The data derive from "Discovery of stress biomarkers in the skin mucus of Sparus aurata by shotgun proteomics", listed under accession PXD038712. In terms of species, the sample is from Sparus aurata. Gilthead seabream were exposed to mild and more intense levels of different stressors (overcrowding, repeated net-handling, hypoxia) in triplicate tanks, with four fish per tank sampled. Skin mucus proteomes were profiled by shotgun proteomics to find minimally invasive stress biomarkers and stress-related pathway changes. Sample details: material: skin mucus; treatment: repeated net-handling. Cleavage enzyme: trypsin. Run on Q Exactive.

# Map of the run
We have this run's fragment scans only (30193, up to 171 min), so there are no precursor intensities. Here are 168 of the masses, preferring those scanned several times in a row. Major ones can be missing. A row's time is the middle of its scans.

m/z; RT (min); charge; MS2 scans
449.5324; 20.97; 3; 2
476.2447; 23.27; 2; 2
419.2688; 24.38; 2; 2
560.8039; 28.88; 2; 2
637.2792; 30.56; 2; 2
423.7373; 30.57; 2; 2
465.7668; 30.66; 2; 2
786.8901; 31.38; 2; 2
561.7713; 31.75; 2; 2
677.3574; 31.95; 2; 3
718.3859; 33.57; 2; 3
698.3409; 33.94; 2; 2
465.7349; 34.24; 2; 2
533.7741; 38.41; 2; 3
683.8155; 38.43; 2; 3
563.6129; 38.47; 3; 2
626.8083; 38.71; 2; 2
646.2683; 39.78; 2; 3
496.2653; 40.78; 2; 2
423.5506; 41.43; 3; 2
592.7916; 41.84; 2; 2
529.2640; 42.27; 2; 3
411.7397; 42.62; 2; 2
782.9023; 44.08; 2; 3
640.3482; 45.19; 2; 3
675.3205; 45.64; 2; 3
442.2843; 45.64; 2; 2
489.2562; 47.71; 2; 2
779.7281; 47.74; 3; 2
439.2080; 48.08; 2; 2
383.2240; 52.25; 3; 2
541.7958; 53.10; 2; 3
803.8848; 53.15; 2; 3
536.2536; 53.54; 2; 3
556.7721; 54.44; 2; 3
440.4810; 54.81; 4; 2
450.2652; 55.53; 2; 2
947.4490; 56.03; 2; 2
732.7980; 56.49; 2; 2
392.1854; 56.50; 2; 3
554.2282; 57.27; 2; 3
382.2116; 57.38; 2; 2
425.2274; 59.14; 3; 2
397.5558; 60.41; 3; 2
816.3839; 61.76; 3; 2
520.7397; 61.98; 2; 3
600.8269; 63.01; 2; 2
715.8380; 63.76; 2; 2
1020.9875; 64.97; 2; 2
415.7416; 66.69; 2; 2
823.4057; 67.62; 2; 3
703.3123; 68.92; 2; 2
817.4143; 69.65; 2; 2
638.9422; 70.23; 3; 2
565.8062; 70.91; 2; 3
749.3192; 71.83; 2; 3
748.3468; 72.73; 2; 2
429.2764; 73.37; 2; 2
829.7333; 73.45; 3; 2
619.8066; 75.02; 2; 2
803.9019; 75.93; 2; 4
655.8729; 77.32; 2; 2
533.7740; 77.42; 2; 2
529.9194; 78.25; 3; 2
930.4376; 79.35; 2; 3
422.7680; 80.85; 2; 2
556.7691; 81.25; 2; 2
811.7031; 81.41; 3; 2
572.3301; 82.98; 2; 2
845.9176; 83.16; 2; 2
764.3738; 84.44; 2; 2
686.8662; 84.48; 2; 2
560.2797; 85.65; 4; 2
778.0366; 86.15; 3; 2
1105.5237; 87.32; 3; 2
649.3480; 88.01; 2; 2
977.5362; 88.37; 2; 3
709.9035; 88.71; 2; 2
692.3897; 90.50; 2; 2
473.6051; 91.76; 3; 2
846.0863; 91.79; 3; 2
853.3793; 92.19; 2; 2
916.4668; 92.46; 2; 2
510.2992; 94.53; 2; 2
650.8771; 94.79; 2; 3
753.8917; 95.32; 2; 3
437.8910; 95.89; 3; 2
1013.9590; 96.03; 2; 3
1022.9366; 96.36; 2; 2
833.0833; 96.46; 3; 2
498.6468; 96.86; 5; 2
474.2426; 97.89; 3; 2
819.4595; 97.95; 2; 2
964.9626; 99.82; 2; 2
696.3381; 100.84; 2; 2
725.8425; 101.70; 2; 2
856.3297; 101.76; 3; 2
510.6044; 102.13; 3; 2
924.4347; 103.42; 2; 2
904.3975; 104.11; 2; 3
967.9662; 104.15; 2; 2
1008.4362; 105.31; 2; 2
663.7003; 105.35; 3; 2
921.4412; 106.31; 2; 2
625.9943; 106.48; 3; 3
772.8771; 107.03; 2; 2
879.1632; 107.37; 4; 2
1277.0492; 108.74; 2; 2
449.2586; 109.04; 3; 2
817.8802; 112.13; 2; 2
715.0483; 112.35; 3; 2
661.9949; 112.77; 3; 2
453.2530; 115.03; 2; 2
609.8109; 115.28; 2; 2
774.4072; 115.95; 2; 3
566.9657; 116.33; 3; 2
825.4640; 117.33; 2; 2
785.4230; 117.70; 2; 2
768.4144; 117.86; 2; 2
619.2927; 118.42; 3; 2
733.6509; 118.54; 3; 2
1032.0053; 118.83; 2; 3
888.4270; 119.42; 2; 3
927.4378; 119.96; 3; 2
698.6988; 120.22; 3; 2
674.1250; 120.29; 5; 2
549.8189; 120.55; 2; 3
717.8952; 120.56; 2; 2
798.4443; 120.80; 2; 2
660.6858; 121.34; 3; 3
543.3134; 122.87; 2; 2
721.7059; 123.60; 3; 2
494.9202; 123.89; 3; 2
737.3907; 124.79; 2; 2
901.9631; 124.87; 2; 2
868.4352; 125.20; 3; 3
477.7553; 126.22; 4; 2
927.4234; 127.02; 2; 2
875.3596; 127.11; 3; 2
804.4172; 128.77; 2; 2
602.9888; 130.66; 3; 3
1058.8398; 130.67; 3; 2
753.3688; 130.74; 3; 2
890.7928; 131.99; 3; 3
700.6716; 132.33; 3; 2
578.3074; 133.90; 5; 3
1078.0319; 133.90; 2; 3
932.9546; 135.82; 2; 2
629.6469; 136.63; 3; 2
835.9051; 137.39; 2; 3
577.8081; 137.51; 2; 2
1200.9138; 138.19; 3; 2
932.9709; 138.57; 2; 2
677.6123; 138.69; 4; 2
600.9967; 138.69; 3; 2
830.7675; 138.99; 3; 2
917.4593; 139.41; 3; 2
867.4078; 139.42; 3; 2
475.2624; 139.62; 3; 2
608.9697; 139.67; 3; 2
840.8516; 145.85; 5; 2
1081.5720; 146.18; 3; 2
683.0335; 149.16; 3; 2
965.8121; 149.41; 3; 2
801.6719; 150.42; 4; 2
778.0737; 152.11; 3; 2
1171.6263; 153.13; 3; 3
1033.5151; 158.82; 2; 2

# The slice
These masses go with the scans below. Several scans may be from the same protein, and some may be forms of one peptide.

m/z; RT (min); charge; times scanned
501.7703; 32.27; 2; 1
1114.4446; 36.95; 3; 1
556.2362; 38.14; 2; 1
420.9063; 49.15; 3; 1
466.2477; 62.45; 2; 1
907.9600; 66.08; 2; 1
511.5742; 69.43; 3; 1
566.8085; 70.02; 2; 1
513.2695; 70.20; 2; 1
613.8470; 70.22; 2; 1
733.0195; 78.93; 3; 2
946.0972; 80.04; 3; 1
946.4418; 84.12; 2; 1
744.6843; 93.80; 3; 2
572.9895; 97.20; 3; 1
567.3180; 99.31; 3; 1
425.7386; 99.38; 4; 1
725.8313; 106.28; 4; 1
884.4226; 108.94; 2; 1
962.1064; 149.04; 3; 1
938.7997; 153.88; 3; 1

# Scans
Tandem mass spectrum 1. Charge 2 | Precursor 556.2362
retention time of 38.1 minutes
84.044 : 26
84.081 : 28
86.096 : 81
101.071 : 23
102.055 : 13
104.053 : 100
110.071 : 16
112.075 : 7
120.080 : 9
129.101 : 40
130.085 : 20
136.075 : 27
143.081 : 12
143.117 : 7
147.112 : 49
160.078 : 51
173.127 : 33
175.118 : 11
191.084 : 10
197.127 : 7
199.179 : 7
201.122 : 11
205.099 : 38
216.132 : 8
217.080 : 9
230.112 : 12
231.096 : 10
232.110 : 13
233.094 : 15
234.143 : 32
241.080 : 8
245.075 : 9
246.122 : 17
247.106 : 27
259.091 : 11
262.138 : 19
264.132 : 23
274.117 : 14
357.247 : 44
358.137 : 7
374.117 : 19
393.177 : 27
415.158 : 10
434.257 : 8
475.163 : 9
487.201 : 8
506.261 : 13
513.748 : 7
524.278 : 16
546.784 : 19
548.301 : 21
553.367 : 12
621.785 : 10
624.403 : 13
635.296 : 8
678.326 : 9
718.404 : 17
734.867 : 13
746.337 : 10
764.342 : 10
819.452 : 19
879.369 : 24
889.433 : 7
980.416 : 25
Hits:
#1 MTDEEIMDK (prob. 99%)
Protein: non-specific serine/threonine protein kinase (PAK2, A0A671VCP9)
Annotated peaks: {"immonium M": 104.05, "immonium L/I": 86.10, "y1": 147.11, "y1-H2O": 129.10, "a2": 205.10, "immonium K-NH3": 84.08, "y3": 393.18, "immonium E-H2O": 84.04, "y8": 980.42, "y7": 879.37, "y1-NH3": 130.09, "int DEE": 374.12, "y2": 262.14, "b2": 233.09, "y4": 506.26, "immonium E": 102.06, "y6": 764.34, "y6-H2O": 746.34, "int TDEE": 475.16, "y5": 635.30, "int DEEI": 487.20}
Probable co-eluting peptide: QYTGINSISK [z=2] - y2 234.14, y4 434.26, y5 548.30, y7 718.40, y8 819.45

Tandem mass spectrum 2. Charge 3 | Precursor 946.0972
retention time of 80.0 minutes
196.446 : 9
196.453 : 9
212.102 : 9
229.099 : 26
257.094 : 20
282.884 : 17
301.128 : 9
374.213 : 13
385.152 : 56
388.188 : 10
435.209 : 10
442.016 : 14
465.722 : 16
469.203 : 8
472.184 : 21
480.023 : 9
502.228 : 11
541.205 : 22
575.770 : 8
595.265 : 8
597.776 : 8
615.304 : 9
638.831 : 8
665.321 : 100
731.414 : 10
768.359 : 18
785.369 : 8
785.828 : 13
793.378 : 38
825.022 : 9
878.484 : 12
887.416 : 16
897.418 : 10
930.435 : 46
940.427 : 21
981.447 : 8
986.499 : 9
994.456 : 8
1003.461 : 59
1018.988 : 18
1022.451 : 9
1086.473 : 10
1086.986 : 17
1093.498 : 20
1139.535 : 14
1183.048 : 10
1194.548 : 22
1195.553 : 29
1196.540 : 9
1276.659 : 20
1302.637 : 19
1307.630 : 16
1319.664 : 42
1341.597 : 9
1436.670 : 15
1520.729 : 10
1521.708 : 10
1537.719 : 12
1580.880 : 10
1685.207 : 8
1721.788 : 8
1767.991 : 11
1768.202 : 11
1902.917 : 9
Hits:
#1 C[Pyro-carbamidomethyl]LQSSSGKPDQQTELTYHQPYTER (prob. 75%)
Protein: Inositol polyphosphate-1-phosphatase (INPP1, A0A671U2H8), if the peptide is right
Annotated peaks: {"y5": 665.32, "y16(2+)": 1003.46, "b3": 385.15, "y7": 930.44, "y6": 793.38, "y9 M+1": 1195.55, "a2": 229.10, "y9": 1194.55, "b5-H2O": 541.21, "b4": 472.18, "parent-NH3(3+)": 940.43, "y8": 1093.50, "b2": 257.09, "y10": 1307.63, "y7(2+)": 465.72, "y11": 1436.67, "y19(2+)": 1139.54, "y12": 1537.72, "y20(2+)": 1183.05, "y14(2+)": 897.42, "y6-H2O(2+)": 388.19, "b19(2+)": 1086.47, "int YH": 301.13, "b18(2+)": 1022.45, "y16-H2O(2+)": 994.46, "int PDQQ": 469.20, "y9(2+)": 597.78}

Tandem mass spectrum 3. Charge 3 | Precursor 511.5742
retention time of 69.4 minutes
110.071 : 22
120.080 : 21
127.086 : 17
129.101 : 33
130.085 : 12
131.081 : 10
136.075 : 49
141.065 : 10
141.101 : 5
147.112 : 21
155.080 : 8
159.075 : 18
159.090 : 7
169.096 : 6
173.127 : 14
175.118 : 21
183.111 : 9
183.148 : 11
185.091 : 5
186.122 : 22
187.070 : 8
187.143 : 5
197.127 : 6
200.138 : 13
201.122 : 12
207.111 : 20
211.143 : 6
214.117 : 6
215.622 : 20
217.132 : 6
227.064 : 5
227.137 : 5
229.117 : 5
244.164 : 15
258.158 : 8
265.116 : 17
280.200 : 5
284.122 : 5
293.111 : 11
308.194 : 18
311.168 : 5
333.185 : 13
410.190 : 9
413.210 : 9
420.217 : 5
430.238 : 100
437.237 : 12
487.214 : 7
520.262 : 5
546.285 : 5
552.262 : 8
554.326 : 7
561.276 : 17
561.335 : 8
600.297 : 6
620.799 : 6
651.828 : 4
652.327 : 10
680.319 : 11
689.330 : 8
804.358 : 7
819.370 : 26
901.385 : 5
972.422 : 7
Hits:
#1 YEPPIEDGAMPSAR (prob. 99%)
Protein: F-actin-capping protein subunit beta (CAPZB, A0A671TJJ0)
Annotated peaks: {"y4": 430.24, "immonium Y": 136.08, "y1": 175.12, "y4(2+)": 215.62, "y4-NH3(2+)": 207.11, "int PPI": 308.19, "y5": 561.28, "a2": 265.12, "y3": 333.19, "int EPPI": 437.24, "b2": 293.11, "y4-NH3": 413.21, "y7": 689.33, "int PPIED": 552.26, "b4": 487.21, "y8": 804.36, "b9": 972.42, "y12(2+)": 620.80, "b5": 600.30, "b8": 901.39}

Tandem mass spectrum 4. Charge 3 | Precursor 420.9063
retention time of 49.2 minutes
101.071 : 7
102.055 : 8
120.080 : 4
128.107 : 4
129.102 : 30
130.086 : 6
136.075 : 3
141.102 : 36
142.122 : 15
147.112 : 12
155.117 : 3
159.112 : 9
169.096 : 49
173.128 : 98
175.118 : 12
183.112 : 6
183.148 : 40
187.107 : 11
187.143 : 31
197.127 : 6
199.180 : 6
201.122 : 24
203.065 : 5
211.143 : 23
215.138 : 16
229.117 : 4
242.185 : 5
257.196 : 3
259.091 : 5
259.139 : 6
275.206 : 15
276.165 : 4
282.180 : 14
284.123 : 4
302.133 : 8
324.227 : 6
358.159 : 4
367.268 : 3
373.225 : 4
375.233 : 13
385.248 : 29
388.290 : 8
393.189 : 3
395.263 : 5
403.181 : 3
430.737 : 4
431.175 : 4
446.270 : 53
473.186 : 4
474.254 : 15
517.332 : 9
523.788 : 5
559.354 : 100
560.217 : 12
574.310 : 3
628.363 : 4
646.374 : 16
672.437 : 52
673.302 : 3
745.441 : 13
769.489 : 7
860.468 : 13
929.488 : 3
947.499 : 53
Hits:
#1 ITVSDVEEIKK (prob. 99%)
Protein: Inositol-1-monophosphatase (LOC115570187, A0A671WGG2)
Annotated peaks: {"y8": 947.50, "a2": 187.14, "y1-H2O": 129.10, "b2": 215.14, "y5": 646.37, "y2": 275.21, "y8(2+)": 474.25, "y7": 860.47, "y6": 745.44, "y1": 147.11, "y4": 517.33, "y3": 388.29, "int VSD": 302.13, "immonium E": 102.06, "b2-H2O": 197.13, "y1-NH3": 130.09, "y9(2+)": 523.79, "y6(2+)": 373.23, "int VEE": 358.16, "int VSD-H2O": 284.12, "int DVEE": 473.19, "int SDVE": 431.18, "y7(2+)": 430.74, "y5-H2O": 628.36, "y8-H2O": 929.49, "y2-H2O": 257.20, "int TVSD": 403.18, "y10(2+)": 574.31}
Probable co-eluting peptide: APIIAVTR [z=2] - b2 169.10, y1 175.12, y2 276.17, b3 282.18, y3 375.23, b4 395.26, y4 446.27, y5 559.35, y6 672.44, y7 769.49

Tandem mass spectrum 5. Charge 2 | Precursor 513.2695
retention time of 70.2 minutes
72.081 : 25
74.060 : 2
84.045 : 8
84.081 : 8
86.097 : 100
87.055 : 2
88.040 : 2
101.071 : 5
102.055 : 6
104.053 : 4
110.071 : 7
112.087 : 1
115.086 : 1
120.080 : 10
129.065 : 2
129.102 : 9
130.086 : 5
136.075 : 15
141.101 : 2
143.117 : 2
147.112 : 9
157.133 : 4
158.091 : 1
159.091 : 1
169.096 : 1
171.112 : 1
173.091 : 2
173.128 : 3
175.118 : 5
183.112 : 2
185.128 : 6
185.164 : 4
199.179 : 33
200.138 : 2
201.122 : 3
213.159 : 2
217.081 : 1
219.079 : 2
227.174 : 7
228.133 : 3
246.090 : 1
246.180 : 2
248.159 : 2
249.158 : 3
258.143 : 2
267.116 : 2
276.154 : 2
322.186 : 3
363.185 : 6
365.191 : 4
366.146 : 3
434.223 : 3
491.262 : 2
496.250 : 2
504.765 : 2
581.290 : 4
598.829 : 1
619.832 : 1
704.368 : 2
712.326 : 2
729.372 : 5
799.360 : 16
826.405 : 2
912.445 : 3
Hits:
#1 IISMFASEK (prob. 99%)
Protein: non-specific serine/threonine protein kinase (PAK2, A0A671VCP9)
Annotated peaks: {"immonium L/I": 86.10, "a2": 199.18, "y7": 799.36, "immonium F": 120.08, "y1": 147.11, "y1-H2O": 129.10, "immonium E-H2O": 84.05, "immonium K-NH3": 84.08, "b2": 227.17, "y3": 363.19, "immonium E": 102.06, "y1-NH3": 130.09, "y5": 581.29, "immonium M": 104.05, "int IS-CO": 173.13, "int SMF": 366.15, "y4": 434.22, "y8": 912.45, "int IS": 201.12, "int IS-H2O": 183.11, "int SM": 219.08, "y2": 276.15, "y6": 712.33, "y2-H2O": 258.14, "int SE": 217.08}

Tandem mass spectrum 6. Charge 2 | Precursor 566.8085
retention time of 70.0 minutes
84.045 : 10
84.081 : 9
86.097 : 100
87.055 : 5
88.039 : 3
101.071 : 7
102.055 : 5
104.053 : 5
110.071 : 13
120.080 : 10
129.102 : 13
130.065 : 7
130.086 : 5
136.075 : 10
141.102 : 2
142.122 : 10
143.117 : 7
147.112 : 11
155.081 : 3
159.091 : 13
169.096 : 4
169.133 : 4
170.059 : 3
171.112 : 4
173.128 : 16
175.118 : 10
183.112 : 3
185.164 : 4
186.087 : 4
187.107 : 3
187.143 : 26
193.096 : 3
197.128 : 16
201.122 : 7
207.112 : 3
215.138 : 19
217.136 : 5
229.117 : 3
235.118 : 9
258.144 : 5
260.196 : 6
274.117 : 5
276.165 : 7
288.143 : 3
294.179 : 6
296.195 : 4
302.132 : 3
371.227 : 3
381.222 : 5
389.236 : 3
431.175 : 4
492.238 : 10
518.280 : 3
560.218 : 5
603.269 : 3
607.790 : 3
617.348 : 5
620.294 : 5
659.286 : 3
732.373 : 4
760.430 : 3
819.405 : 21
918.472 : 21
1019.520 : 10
Compared with scan 4, the neutral mass is about 128.09 Da lighter. Recurring here: that scan's b2 and y1. Moved by the same mass: that scan's y3 to 260.20 (y2 here), y4 to 389.24 (y3 here), y5 to 518.28 (y4 here), y6 to 617.35 (y5 here), y7 to 732.37 (y6 here).
Hits:
#1 ITVSDVEEIK (prob. 99%)
Protein: Inositol-1-monophosphatase (LOC115570187, A0A671WGG2)
Annotated peaks: {"immonium L/I": 86.10, "a2": 187.14, "y8": 918.47, "y7": 819.41, "b2": 215.14, "b2-H2O": 197.13, "int TV-CO": 173.13, "y1-H2O": 129.10, "y1": 147.11, "y9": 1019.52, "immonium E-H2O": 84.05, "immonium K-NH3": 84.08, "int TV": 201.12, "y2": 260.20, "immonium E": 102.06, "y1-NH3": 130.09, "y5": 617.35, "y6": 732.37, "b3-H2O": 296.20, "int SDVE": 431.18, "int VS-H2O": 169.10, "y4": 518.28, "immonium D": 88.04, "int VE": 229.12, "int VS": 187.11, "int TV-H2O": 183.11, "int VSD": 302.13, "y3-H2O": 371.23, "y3": 389.24}

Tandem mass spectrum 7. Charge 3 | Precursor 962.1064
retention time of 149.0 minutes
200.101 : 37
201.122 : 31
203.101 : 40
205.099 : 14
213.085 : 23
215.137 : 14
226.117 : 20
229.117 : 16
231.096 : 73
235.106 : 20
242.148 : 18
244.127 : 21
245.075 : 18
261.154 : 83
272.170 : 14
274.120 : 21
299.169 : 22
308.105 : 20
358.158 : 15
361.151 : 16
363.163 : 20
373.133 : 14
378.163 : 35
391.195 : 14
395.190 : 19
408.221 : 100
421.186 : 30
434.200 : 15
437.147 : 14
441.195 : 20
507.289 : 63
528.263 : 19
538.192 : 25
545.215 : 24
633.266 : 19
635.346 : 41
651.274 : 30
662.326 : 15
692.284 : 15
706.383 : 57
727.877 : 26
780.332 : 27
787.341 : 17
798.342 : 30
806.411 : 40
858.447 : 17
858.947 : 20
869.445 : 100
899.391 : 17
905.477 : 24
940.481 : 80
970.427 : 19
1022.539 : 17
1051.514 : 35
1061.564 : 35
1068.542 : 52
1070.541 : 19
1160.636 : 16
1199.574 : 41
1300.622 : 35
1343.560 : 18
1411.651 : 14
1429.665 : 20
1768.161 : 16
Hits:
#1 TEFC[Carbamidomethyl]LFTAQEDLETMQAYAQVFNK (prob. 99%)
Protein: Basic leucine zipper and W2 domains 1a (BZW1, A0A671YW85)
Annotated peaks: {"y7": 869.45, "y3": 408.22, "y2": 261.15, "y8": 940.48, "b2": 231.10, "y4": 507.29, "y6": 706.38, "y9": 1068.54, "y5": 635.35, "y10": 1199.57, "a2": 203.10, "int AQ": 200.10, "b3": 378.16, "y11": 1300.62, "y9-NH3": 1051.51, "int DL-CO": 201.12, "int FC[Carbamidomethyl]L": 421.19, "b6": 798.34, "b5": 651.27, "b6-H2O": 780.33, "b4": 538.19, "b2-H2O": 213.09, "int AQV": 299.17, "y2-NH3": 244.13, "int C[Carbamidomethyl]L": 274.12, "int QAY": 363.16, "int AY": 235.11, "int FC[Carbamidomethyl]": 308.11, "y12": 1429.67, "b5-H2O": 633.27, "b8": 970.43, "int ED": 245.08, "b7": 899.39, "int TMQ": 361.15, "int DL": 229.12, "int QAYA": 434.20, "int EDL": 358.16, "int EFC[Carbamidomethyl]": 437.15, "int QED": 373.13, "y3-NH3": 391.20, "y12-H2O": 1411.65}

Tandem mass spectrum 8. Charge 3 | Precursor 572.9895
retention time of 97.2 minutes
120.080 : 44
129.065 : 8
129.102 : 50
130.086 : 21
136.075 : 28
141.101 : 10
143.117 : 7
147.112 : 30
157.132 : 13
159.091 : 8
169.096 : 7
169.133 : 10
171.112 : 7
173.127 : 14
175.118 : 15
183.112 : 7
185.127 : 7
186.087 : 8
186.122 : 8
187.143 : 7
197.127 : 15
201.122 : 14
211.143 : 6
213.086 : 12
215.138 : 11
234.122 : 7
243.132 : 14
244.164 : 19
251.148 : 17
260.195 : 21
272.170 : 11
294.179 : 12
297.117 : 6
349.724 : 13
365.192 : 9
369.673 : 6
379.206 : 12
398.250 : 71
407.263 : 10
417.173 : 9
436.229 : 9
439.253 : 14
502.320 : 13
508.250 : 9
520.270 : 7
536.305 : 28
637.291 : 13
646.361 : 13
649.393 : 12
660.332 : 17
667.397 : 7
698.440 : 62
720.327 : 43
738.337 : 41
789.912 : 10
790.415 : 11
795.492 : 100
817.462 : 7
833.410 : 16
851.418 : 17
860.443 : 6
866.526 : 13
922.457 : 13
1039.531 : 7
Hits:
#1 LHQEETLAPPVLELK (prob. 99%)
Protein: Engulfment and cell motility 3 (ELMO3, A0A671UVL0)
Annotated peaks: {"y7": 795.49, "y7(2+)": 398.25, "y6": 698.44, "y1-H2O": 129.10, "b6-H2O": 720.33, "b6": 738.34, "y1": 147.11, "int PPVLE": 536.31, "y2": 260.20, "y1-NH3": 130.09, "b2": 251.15, "b7": 851.42, "b7-H2O": 833.41, "int PV": 197.13, "int PVLE": 439.25, "int LE": 243.13, "int LA-CO": 157.13, "y6(2+)": 349.72, "y4": 502.32, "y8": 866.53, "b8": 922.46, "b5": 637.29, "int PPV": 294.18, "b3": 379.21, "int TL": 215.14, "int AP-CO": 141.10, "int PPVL": 407.26, "int PV-CO": 169.13, "b4": 508.25, "int LA": 185.13, "int TL-CO": 187.14, "int AP": 169.10, "b6(2+)": 369.67}

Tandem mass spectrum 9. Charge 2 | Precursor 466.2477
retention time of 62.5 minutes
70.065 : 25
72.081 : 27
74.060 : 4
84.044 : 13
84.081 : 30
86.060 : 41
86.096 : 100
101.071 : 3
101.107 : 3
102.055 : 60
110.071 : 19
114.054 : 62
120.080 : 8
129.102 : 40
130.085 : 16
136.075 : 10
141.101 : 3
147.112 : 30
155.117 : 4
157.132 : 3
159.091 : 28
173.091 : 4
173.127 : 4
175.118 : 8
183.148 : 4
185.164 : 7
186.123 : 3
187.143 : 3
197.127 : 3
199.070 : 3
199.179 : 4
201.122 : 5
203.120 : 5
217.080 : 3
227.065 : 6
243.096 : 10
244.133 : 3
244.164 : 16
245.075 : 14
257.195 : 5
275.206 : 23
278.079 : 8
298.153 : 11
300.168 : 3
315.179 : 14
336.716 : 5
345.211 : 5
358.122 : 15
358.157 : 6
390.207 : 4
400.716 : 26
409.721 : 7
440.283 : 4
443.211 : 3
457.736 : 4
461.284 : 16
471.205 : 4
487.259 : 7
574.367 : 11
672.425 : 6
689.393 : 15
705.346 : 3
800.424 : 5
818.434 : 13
Hits:
#1 [Acetyl]-AEDLWKK (prob. 99%)
Protein: Inositol-1-monophosphatase (LOC115570187, A0A671WGG2)
Annotated peaks: {"immonium L/I": 86.10, "b1": 114.05, "immonium E": 102.06, "a1": 86.06, "y1-H2O": 129.10, "immonium K-NH3": 84.08, "y1": 147.11, "immonium W": 159.09, "y6-H2O(2+)": 400.72, "y2": 275.21, "y1-NH3": 130.09, "y3": 461.28, "b3": 358.12, "y5": 689.39, "int WK": 315.18, "int ED": 245.08, "y6": 818.43, "immonium E-H2O": 84.04, "y4": 574.37, "b2": 243.10, "y6(2+)": 409.72, "int EDL": 358.16, "int ED-H2O": 227.07, "y2-H2O": 257.20, "y6-H2O": 800.42, "parent-NH3(2+)": 457.74, "b4": 471.21, "int ED-CO": 217.08, "a4": 443.21, "int LW": 300.17, "immonium K": 101.11}

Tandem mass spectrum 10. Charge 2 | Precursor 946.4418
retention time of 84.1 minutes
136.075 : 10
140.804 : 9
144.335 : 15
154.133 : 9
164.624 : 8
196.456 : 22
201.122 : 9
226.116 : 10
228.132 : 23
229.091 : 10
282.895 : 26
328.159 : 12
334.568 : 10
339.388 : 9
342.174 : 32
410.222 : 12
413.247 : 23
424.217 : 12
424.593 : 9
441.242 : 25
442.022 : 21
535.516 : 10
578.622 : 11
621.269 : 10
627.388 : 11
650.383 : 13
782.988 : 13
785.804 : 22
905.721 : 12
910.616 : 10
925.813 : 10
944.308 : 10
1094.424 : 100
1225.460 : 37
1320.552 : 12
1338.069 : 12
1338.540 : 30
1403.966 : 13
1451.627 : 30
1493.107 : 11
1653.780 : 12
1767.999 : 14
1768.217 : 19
Hits:
#1 INNVILMPC[Carbamidomethyl]SEEESEK (prob. 90%)
Protein: Matrin-type domain-containing protein (LOC115580872, A0A671XJJ4)
Annotated peaks: {"y9": 1094.42, "y10": 1225.46, "b3": 342.17, "y11": 1338.54, "y12": 1451.63, "b4": 441.24, "b2": 228.13, "a4": 413.25, "b6-NH3": 650.38, "b4-NH3": 424.22, "int NNV": 328.16, "int NN": 229.09, "y5": 621.27}

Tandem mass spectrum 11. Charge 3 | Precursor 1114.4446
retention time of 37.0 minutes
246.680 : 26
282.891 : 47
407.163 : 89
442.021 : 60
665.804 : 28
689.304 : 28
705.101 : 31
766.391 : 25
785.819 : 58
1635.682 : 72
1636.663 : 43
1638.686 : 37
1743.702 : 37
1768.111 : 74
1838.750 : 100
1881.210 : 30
Hits:
#1 [Gln->pyro-Glu]-QYLM[Oxidation]DGAESSSESEMEVDDQSEEEM[Oxidation]NTKK (prob. 25%)
#2 [Gln->pyro-Glu]-QYLM[Oxidation]DGAESSSESEM[Oxidation]EVDDQSEEEMNTKK (prob. 20%)
#3 [Gln->pyro-Glu]-QYLMDGAESSSESEM[Oxidation]EVDDQSEEEM[Oxidation]NTKK (prob. 15%)
The fragments leave the site open.
Protein: X-ray repair complementing defective repair in Chinese hamster cells 1 (xrcc1, A0A671Y5H0), if the peptide is right
Annotated peaks (first sequence): {"y6": 766.39}

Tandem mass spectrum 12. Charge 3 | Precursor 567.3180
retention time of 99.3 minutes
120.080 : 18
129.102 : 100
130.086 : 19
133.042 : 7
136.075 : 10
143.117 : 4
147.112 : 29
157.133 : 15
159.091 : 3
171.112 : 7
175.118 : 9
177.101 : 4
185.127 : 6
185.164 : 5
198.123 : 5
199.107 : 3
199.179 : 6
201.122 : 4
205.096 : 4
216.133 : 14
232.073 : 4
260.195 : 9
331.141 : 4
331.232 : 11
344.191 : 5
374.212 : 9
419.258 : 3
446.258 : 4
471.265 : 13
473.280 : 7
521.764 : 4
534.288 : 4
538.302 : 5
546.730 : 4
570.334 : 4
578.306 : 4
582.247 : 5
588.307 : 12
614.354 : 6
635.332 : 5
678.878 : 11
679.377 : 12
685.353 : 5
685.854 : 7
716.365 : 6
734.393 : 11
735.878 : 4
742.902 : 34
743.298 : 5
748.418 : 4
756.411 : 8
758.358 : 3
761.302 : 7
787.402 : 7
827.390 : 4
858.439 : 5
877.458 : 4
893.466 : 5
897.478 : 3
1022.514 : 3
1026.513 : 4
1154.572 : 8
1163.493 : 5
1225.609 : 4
Hits:
#1 SKQEALRNDLVDALK (prob. 99%)
Protein: F-actin-capping protein subunit beta (CAPZB, A0A671TJJ0)
Annotated peaks: {"y1-H2O": 129.10, "y13(2+)": 742.90, "y1": 147.11, "y1-NH3": 130.09, "b2": 216.13, "y12(2+) M+1": 679.38, "y12(2+)": 678.88, "y3": 331.23, "y13-NH3(2+)": 734.39, "y2": 260.20, "y7-NH3": 756.41, "b12(2+) M+1": 685.85, "y11(2+)": 614.35, "b12(2+)": 685.35, "b3": 344.19, "b2-H2O": 198.12, "y14(3+)": 538.30, "y4": 446.26, "b10(2+)": 578.31, "b9(2+)": 521.76, "b2-NH3": 199.11}

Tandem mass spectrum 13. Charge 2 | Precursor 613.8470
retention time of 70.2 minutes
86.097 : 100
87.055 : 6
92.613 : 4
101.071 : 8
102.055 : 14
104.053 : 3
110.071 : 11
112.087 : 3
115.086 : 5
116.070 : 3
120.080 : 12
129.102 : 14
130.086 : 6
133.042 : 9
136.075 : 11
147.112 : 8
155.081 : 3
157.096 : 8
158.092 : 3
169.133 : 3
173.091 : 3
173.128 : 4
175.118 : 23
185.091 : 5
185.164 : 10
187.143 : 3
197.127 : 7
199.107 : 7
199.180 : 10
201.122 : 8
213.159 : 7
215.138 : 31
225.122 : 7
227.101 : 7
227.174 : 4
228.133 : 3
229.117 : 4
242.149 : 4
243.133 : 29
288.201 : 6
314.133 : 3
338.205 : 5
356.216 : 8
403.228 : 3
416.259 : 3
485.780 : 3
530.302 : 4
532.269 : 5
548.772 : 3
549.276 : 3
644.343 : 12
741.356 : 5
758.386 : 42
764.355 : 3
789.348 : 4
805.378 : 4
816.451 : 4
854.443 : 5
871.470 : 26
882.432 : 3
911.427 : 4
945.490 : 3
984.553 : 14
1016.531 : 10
Hits:
#1 ELLLNNNQLR (prob. 99%)
Protein: poly(A)-specific ribonuclease (CNOT6, A0A671WRX2)
Annotated peaks: {"immonium L/I": 86.10, "y6": 758.39, "a2": 215.14, "b2": 243.13, "y7": 871.47, "y1": 175.12, "a1": 102.06, "y8": 984.55, "y5": 644.34, "int LL-CO": 199.18, "immonium Q": 101.07, "b3": 356.22, "b2-H2O": 225.12, "y2": 288.20, "immonium N": 87.06, "y6-NH3": 741.36, "b3-H2O": 338.21, "y7-NH3": 854.44, "int LL": 227.17, "y4": 530.30, "int QL": 242.15, "immonium R-NH3": 112.09, "y3": 416.26, "int LN": 228.13, "y1-NH3": 158.09}

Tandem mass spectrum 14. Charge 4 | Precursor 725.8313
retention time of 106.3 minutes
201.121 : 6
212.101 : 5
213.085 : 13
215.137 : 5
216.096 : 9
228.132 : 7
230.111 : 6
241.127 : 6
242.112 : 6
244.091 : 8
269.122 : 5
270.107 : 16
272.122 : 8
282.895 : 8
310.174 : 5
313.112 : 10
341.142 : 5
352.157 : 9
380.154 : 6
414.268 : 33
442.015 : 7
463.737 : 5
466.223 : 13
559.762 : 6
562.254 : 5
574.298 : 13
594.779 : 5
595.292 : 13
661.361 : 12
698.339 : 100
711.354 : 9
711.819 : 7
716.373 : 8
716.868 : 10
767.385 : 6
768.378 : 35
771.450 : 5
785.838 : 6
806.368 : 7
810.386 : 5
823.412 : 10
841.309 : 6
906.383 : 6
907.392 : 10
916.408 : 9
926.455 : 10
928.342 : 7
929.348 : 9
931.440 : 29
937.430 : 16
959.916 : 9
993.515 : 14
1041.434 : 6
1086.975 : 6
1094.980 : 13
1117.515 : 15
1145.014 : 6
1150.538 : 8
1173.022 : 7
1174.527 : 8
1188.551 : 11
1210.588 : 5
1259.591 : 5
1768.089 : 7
Hits:
#1 GPN[Deamidated]GASAGVAAQHSQC[Carbamidomethyl]FAAWYGHC[Carbamidomethyl]PGLK (prob. 75%)
#2 GPNGASAGVAAQHSQC[Carbamidomethyl]FAAWYGHC[Carbamidomethyl]PGLK with an M+1 precursor (prob. 5%)
The extra dalton could be deamidation or an isotope peak.
Protein: Pyruvate dehydrogenase E1 component subunit beta (PDHB, A0A671XX00), if the peptide is right
Annotated peaks (first sequence): {"y7": 768.38, "y4": 414.27, "y8": 931.44, "b3": 270.11, "y9": 1117.52, "y19(2+)": 1094.98, "y5": 574.30, "y8(2+)": 466.22, "y10": 1188.55, "int GAS": 216.10, "y16(2+)": 959.92, "y6": 711.35, "int N[Deamidated]GA": 244.09, "int AGV": 228.13, "y21(2+)": 1173.02, "a3": 242.11, "b5-H2O": 380.15, "int ASA": 230.11, "int PN[Deamidated]GA": 341.14, "y11": 1259.59, "y10(2+)": 594.78, "int ASA-H2O": 212.10}

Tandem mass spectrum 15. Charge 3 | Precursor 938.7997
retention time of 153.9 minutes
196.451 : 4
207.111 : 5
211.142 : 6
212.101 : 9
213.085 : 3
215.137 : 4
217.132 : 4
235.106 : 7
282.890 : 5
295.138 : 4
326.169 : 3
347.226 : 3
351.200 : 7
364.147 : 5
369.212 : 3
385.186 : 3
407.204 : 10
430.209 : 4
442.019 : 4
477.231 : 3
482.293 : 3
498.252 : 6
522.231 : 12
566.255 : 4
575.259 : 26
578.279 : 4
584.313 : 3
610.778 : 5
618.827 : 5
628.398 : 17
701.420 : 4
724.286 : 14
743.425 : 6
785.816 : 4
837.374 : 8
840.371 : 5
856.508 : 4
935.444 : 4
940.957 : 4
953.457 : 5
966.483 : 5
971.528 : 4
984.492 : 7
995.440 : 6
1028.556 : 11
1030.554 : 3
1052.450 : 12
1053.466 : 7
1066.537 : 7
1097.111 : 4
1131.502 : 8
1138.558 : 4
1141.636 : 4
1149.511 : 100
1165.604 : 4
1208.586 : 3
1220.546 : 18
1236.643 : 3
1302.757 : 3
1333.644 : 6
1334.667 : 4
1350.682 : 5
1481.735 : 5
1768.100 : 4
Hits:
#1 YAETLFDILVAGGMLAPGGTLSDDMTR (prob. 90%)
Protein: Basic leucine zipper and W2 domains 1a (BZW1, A0A671YW85)
Annotated peaks: {"y11": 1149.51, "y11(2+)": 575.26, "y12": 1220.55, "y6": 724.29, "y10": 1052.45, "y4": 522.23, "y3": 407.20, "int PGG": 212.10, "y11-H2O": 1131.50, "y7": 837.37, "b9": 1066.54, "b2": 235.11, "y9": 995.44, "b8": 953.46, "b7": 840.37, "b13": 1350.68, "b14": 1481.74, "a2": 207.11, "y12(2+)": 610.78, "b3": 364.15, "int TL": 215.14, "b10": 1165.60, "b5": 578.28, "y11-H2O(2+)": 566.26, "b8-H2O": 935.44, "int TLFD": 477.23, "b11": 1236.64}

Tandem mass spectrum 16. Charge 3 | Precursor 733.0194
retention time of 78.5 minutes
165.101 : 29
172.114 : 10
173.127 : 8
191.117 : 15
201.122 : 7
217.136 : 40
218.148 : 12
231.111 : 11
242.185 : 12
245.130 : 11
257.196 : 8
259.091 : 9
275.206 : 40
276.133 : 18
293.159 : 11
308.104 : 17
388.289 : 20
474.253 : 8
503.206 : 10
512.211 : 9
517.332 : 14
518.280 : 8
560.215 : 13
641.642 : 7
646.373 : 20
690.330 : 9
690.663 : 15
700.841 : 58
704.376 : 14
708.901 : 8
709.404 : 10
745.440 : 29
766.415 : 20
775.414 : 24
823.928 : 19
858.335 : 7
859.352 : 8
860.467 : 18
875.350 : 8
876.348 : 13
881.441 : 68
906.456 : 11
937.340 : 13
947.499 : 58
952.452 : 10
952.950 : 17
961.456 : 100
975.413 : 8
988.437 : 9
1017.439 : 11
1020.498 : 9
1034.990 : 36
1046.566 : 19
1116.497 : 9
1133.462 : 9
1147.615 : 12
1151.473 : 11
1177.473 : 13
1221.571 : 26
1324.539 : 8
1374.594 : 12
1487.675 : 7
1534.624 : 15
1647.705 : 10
Against scan 4, this peptide measures about 936.34 Da heavier. The peaks in common include scan 4's y2, y3, y4, y5, y6, y7, y8 and y8(2+). Moved by the same mass: scan 4's b2 to 1151.47 (b10 here).
Hits:
#1 GAFC[Carbamidomethyl]DDDRITVSDVEEIKK (prob. 99%)
Protein: Inositol-1-monophosphatase (LOC115570187, A0A671WGG2)
Annotated peaks: {"y16(2+)": 961.46, "y15(2+)": 881.44, "y8": 947.50, "y2": 275.21, "y17(2+)": 1034.99, "y6": 745.44, "y13(2+)": 766.42, "y5": 646.37, "y3": 388.29, "y9": 1046.57, "y14(2+)": 823.93, "b3": 276.13, "y7": 860.47, "int FC[Carbamidomethyl]": 308.10, "y16-NH3(2+)": 952.95, "y17(3+) M+1": 690.66, "y4": 517.33, "b8": 937.34, "int IK": 242.19, "y10": 1147.62, "b10": 1151.47, "y12(2+) M+1": 709.40, "y16-H2O(2+)": 952.45, "b10-H2O": 1133.46, "int EE": 259.09, "y17(3+)": 690.33, "int TV-CO": 173.13, "y2-H2O": 257.20, "y8(2+)": 474.25, "y12(2+)": 708.90, "int TV": 201.12}

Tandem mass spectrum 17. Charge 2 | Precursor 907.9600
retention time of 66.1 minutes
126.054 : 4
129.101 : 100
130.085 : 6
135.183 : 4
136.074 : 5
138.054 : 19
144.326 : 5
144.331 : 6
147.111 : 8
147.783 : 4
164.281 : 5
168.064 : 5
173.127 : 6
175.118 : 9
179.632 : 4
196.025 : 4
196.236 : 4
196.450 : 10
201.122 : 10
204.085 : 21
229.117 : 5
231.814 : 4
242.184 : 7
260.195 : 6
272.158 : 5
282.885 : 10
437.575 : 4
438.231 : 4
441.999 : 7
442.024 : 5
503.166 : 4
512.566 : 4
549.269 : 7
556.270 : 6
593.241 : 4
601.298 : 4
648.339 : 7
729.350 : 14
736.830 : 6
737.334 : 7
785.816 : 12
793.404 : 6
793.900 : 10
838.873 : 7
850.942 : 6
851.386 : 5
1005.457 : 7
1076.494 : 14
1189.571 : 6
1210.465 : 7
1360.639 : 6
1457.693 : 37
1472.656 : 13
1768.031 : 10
Hits: none found

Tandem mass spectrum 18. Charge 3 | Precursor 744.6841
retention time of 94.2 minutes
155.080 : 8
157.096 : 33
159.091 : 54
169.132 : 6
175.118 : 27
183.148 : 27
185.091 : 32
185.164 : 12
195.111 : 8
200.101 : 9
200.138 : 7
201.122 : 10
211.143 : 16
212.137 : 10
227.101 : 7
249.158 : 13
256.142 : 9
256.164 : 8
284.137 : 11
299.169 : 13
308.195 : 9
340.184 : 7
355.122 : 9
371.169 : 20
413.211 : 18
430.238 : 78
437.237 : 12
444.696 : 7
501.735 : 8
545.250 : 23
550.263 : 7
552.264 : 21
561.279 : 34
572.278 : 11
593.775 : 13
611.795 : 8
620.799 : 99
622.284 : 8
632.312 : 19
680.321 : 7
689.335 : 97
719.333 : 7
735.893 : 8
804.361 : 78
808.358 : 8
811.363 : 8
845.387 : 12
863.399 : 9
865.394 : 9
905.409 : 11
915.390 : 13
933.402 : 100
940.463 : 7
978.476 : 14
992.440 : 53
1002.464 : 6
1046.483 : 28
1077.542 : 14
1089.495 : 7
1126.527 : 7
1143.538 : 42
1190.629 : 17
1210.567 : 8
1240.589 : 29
Relative to scan 3, this peptide measures about 699.33 Da heavier. Recurring here: scan 3's y1, y4, y5, y7, y8 and y12(2+). Moved by the same mass: that scan's b2 to 992.44 (b8 here).
Hits:
#1 SPWSNKYEPPIEDGAMPSAR (prob. 99%)
Protein: F-actin-capping protein subunit beta (CAPZB, A0A671TJJ0)
Annotated peaks: {"y9": 933.40, "y12(2+)": 620.80, "y7": 689.34, "y4": 430.24, "y8": 804.36, "immonium W": 159.09, "b8": 992.44, "y11": 1143.54, "y5": 561.28, "a2": 157.10, "b2": 185.09, "y12": 1240.59, "y10": 1046.48, "y1": 175.12, "int PI-CO": 183.15, "b9(2+)": 545.25, "int PPIED": 552.26, "b3": 371.17, "y6": 632.31, "y4-NH3": 413.21, "int PI": 211.14, "y9-H2O": 915.39, "b10(2+)": 593.78, "int EPPI": 437.24, "b7-H2O": 845.39, "int PW": 284.14, "y11(2+)": 572.28, "b7": 863.40, "int PW-CO": 256.14, "int PPI": 308.20, "y12-H2O(2+)": 611.80, "int PP": 195.11, "int PIE": 340.18, "b9": 1089.50, "int EP": 227.10}

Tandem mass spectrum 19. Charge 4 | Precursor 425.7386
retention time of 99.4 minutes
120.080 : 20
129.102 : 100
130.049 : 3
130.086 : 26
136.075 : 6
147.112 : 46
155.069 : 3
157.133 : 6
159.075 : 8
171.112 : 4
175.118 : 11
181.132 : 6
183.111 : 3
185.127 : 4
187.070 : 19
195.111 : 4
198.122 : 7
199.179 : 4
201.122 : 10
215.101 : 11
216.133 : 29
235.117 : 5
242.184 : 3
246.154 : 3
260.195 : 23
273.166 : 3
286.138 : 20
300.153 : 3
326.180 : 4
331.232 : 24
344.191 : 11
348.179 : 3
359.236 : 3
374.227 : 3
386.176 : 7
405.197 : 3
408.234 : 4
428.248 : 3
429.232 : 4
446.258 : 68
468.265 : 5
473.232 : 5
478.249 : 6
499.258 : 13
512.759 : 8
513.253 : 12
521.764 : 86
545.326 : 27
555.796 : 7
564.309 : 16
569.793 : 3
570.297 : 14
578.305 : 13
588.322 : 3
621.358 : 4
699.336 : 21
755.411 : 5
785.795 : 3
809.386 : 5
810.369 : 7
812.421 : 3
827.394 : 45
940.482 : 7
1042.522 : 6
Same neutral mass as scan 12, in a different charge state and at about the same time. Shared peaks include scan 12's b2, b3, b9(2+), b10(2+), y1, y2, y3 and y4.
Hits:
#1 SKQEALRNDLVDALK (prob. 99%)
Protein: F-actin-capping protein subunit beta (CAPZB, A0A671TJJ0)
Annotated peaks: {"y1-H2O": 129.10, "b9(2+)": 521.76, "y4": 446.26, "y1": 147.11, "b2": 216.13, "y5": 545.33, "y1-NH3": 130.09, "y3": 331.23, "y2": 260.20, "int VDA": 286.14, "int DA": 187.07, "int LRND": 499.26, "b10(2+)": 578.31, "b9-NH3(2+)": 513.25, "b3": 344.19, "int VD": 215.10, "int DA-CO": 159.08, "b9-H2O(2+)": 512.76, "int RND": 386.18, "b2-H2O": 198.12, "b9": 1042.52, "int AL-CO": 157.13, "b4": 473.23, "int AL": 185.13, "y4-NH3": 429.23, "b3-H2O": 326.18, "int DAL": 300.15, "y5(2+)": 273.17, "y2-H2O": 242.18, "b9(3+)": 348.18, "b10-NH3(2+)": 569.79, "y4-H2O": 428.25}

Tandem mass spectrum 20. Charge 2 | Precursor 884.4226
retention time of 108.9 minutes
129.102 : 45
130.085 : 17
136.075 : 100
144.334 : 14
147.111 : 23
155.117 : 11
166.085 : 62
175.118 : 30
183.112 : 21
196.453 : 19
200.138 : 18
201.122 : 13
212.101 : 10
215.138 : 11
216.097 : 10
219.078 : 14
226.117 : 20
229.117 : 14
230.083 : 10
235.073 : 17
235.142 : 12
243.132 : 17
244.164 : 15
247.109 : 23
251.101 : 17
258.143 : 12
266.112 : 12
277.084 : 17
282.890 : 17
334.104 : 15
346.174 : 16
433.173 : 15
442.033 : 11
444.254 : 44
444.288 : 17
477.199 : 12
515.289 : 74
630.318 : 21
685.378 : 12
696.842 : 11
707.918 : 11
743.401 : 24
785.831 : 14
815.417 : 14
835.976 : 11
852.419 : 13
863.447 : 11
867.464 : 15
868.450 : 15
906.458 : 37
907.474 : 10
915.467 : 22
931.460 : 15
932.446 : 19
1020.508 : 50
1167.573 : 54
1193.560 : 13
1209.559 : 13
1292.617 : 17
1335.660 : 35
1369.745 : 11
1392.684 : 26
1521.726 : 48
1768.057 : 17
Hits:
#1 VM[Oxidation]EGPAFNYLDAPATR (prob. 99%)
Protein: Pyruvate dehydrogenase E1 component subunit beta (PDHB, A0A671XX00)
Annotated peaks: {"immonium Y": 136.08, "y5": 515.29, "y10": 1167.57, "y9": 1020.51, "y14": 1521.73, "y4": 444.25, "y8": 906.46, "y12": 1335.66, "y1": 175.12, "y13": 1392.68, "y7": 743.40, "b2": 247.11, "b2-CH4SO": 183.11, "y6": 630.32, "int GPA": 226.12, "int M[Oxidation]E": 277.08, "int M[Oxidation]EG": 334.10, "b4": 433.17, "int LD": 229.12, "parent-CH4SO(2+)": 852.42, "int LD-CO": 201.12, "y13(2+)": 696.84}

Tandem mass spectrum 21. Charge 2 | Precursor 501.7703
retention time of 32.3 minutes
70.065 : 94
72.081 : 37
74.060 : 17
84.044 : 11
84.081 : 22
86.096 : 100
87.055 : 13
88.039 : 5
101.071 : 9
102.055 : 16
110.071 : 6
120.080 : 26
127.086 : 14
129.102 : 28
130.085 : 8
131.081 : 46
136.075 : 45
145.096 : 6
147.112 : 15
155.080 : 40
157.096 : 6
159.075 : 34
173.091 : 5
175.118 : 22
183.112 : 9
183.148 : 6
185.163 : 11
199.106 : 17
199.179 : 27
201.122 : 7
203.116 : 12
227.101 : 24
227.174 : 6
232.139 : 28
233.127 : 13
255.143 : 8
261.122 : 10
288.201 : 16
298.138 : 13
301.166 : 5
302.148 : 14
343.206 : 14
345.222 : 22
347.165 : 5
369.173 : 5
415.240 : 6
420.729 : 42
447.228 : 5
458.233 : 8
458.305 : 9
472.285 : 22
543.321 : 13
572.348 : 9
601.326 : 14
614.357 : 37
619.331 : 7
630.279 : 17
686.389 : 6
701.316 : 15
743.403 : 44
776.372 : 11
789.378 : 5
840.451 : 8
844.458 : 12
Hits:
#1 SATGNNILGR (prob. 99%)
Protein: a variant or close relative of GTPase IMAP family member 7-like (LOC115591705, A0A671V9X4)
Annotated peaks: {"immonium L/I": 86.10, "a2": 131.08, "b2": 159.08, "y2": 232.14, "y1": 175.12, "y3": 345.22, "immonium T": 74.06, "immonium N": 87.06, "y8": 844.46, "y4": 458.31, "y5": 572.35, "y6": 686.39}

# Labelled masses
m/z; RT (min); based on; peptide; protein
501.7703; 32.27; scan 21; SATGNNILGR; a variant or close relative of GTPase IMAP family member 7-like (A0A671V9X4)
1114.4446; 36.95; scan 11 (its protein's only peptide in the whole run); [Gln->pyro-Glu]-QYLM[Oxidation]DGAESSSESEMEVDDQSEEEM[Oxidation]NTKK (only a guess); xrcc1, if the peptide is right (rests on one peptide)
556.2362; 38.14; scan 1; MTDEEIMDK; PAK2
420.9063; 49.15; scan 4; ITVSDVEEIKK; Inositol-1-monophosphatase (A0A671WGG2)
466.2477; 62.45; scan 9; [Acetyl]-AEDLWKK; Inositol-1-monophosphatase (A0A671WGG2)
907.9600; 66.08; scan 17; unknown; -
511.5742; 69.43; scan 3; YEPPIEDGAMPSAR; CAPZB
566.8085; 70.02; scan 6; ITVSDVEEIK; Inositol-1-monophosphatase (A0A671WGG2)
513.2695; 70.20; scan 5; IISMFASEK; PAK2
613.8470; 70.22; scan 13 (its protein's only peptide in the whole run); ELLLNNNQLR; CNOT6 (rests on one peptide)
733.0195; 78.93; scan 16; GAFC[Carbamidomethyl]DDDRITVSDVEEIKK; Inositol-1-monophosphatase (A0A671WGG2)
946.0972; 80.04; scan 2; C[Pyro-carbamidomethyl]LQSSSGKPDQQTELTYHQPYTER (uncertain); INPP1, if the peptide is right
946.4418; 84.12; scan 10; INNVILMPC[Carbamidomethyl]SEEESEK; Matrin-type domain-containing protein (A0A671XJJ4)
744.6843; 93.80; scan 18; SPWSNKYEPPIEDGAMPSAR; CAPZB
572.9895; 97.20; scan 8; LHQEETLAPPVLELK; ELMO3
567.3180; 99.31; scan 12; SKQEALRNDLVDALK; CAPZB
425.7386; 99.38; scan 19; SKQEALRNDLVDALK; CAPZB
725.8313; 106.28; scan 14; GPN[Deamidated]GASAGVAAQHSQC[Carbamidomethyl]FAAWYGHC[Carbamidomethyl]PGLK (uncertain); PDHB, if the peptide is right
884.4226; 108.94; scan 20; VM[Oxidation]EGPAFNYLDAPATR; PDHB
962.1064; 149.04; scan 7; TEFC[Carbamidomethyl]LFTAQEDLETMQAYAQVFNK; BZW1
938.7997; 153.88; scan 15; YAETLFDILVAGGMLAPGGTLSDDMTR; BZW1

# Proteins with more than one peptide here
- Scans 1 and 5: 2 peptides of non-specific serine/threonine protein kinase (PAK2, A0A671VCP9). These scans cover residues 51-59 and 231-239 of its 528 residues.
- Scans 3, 12, 18 and 19: 3 peptides of F-actin-capping protein subunit beta (CAPZB, A0A671TJJ0). These scans cover residues 81-100 and 261-275 of its 280 residues.
- Scans 4, 6, 9 and 16: 4 peptides of Inositol-1-monophosphatase (LOC115570187, A0A671WGG2). These scans cover residues 2-8 and 141-159 of its 284 residues.
- Scans 7 and 15: 2 peptides of Basic leucine zipper and W2 domains 1a (BZW1, A0A671YW85). These scans cover residues 74-124 of its 427 residues.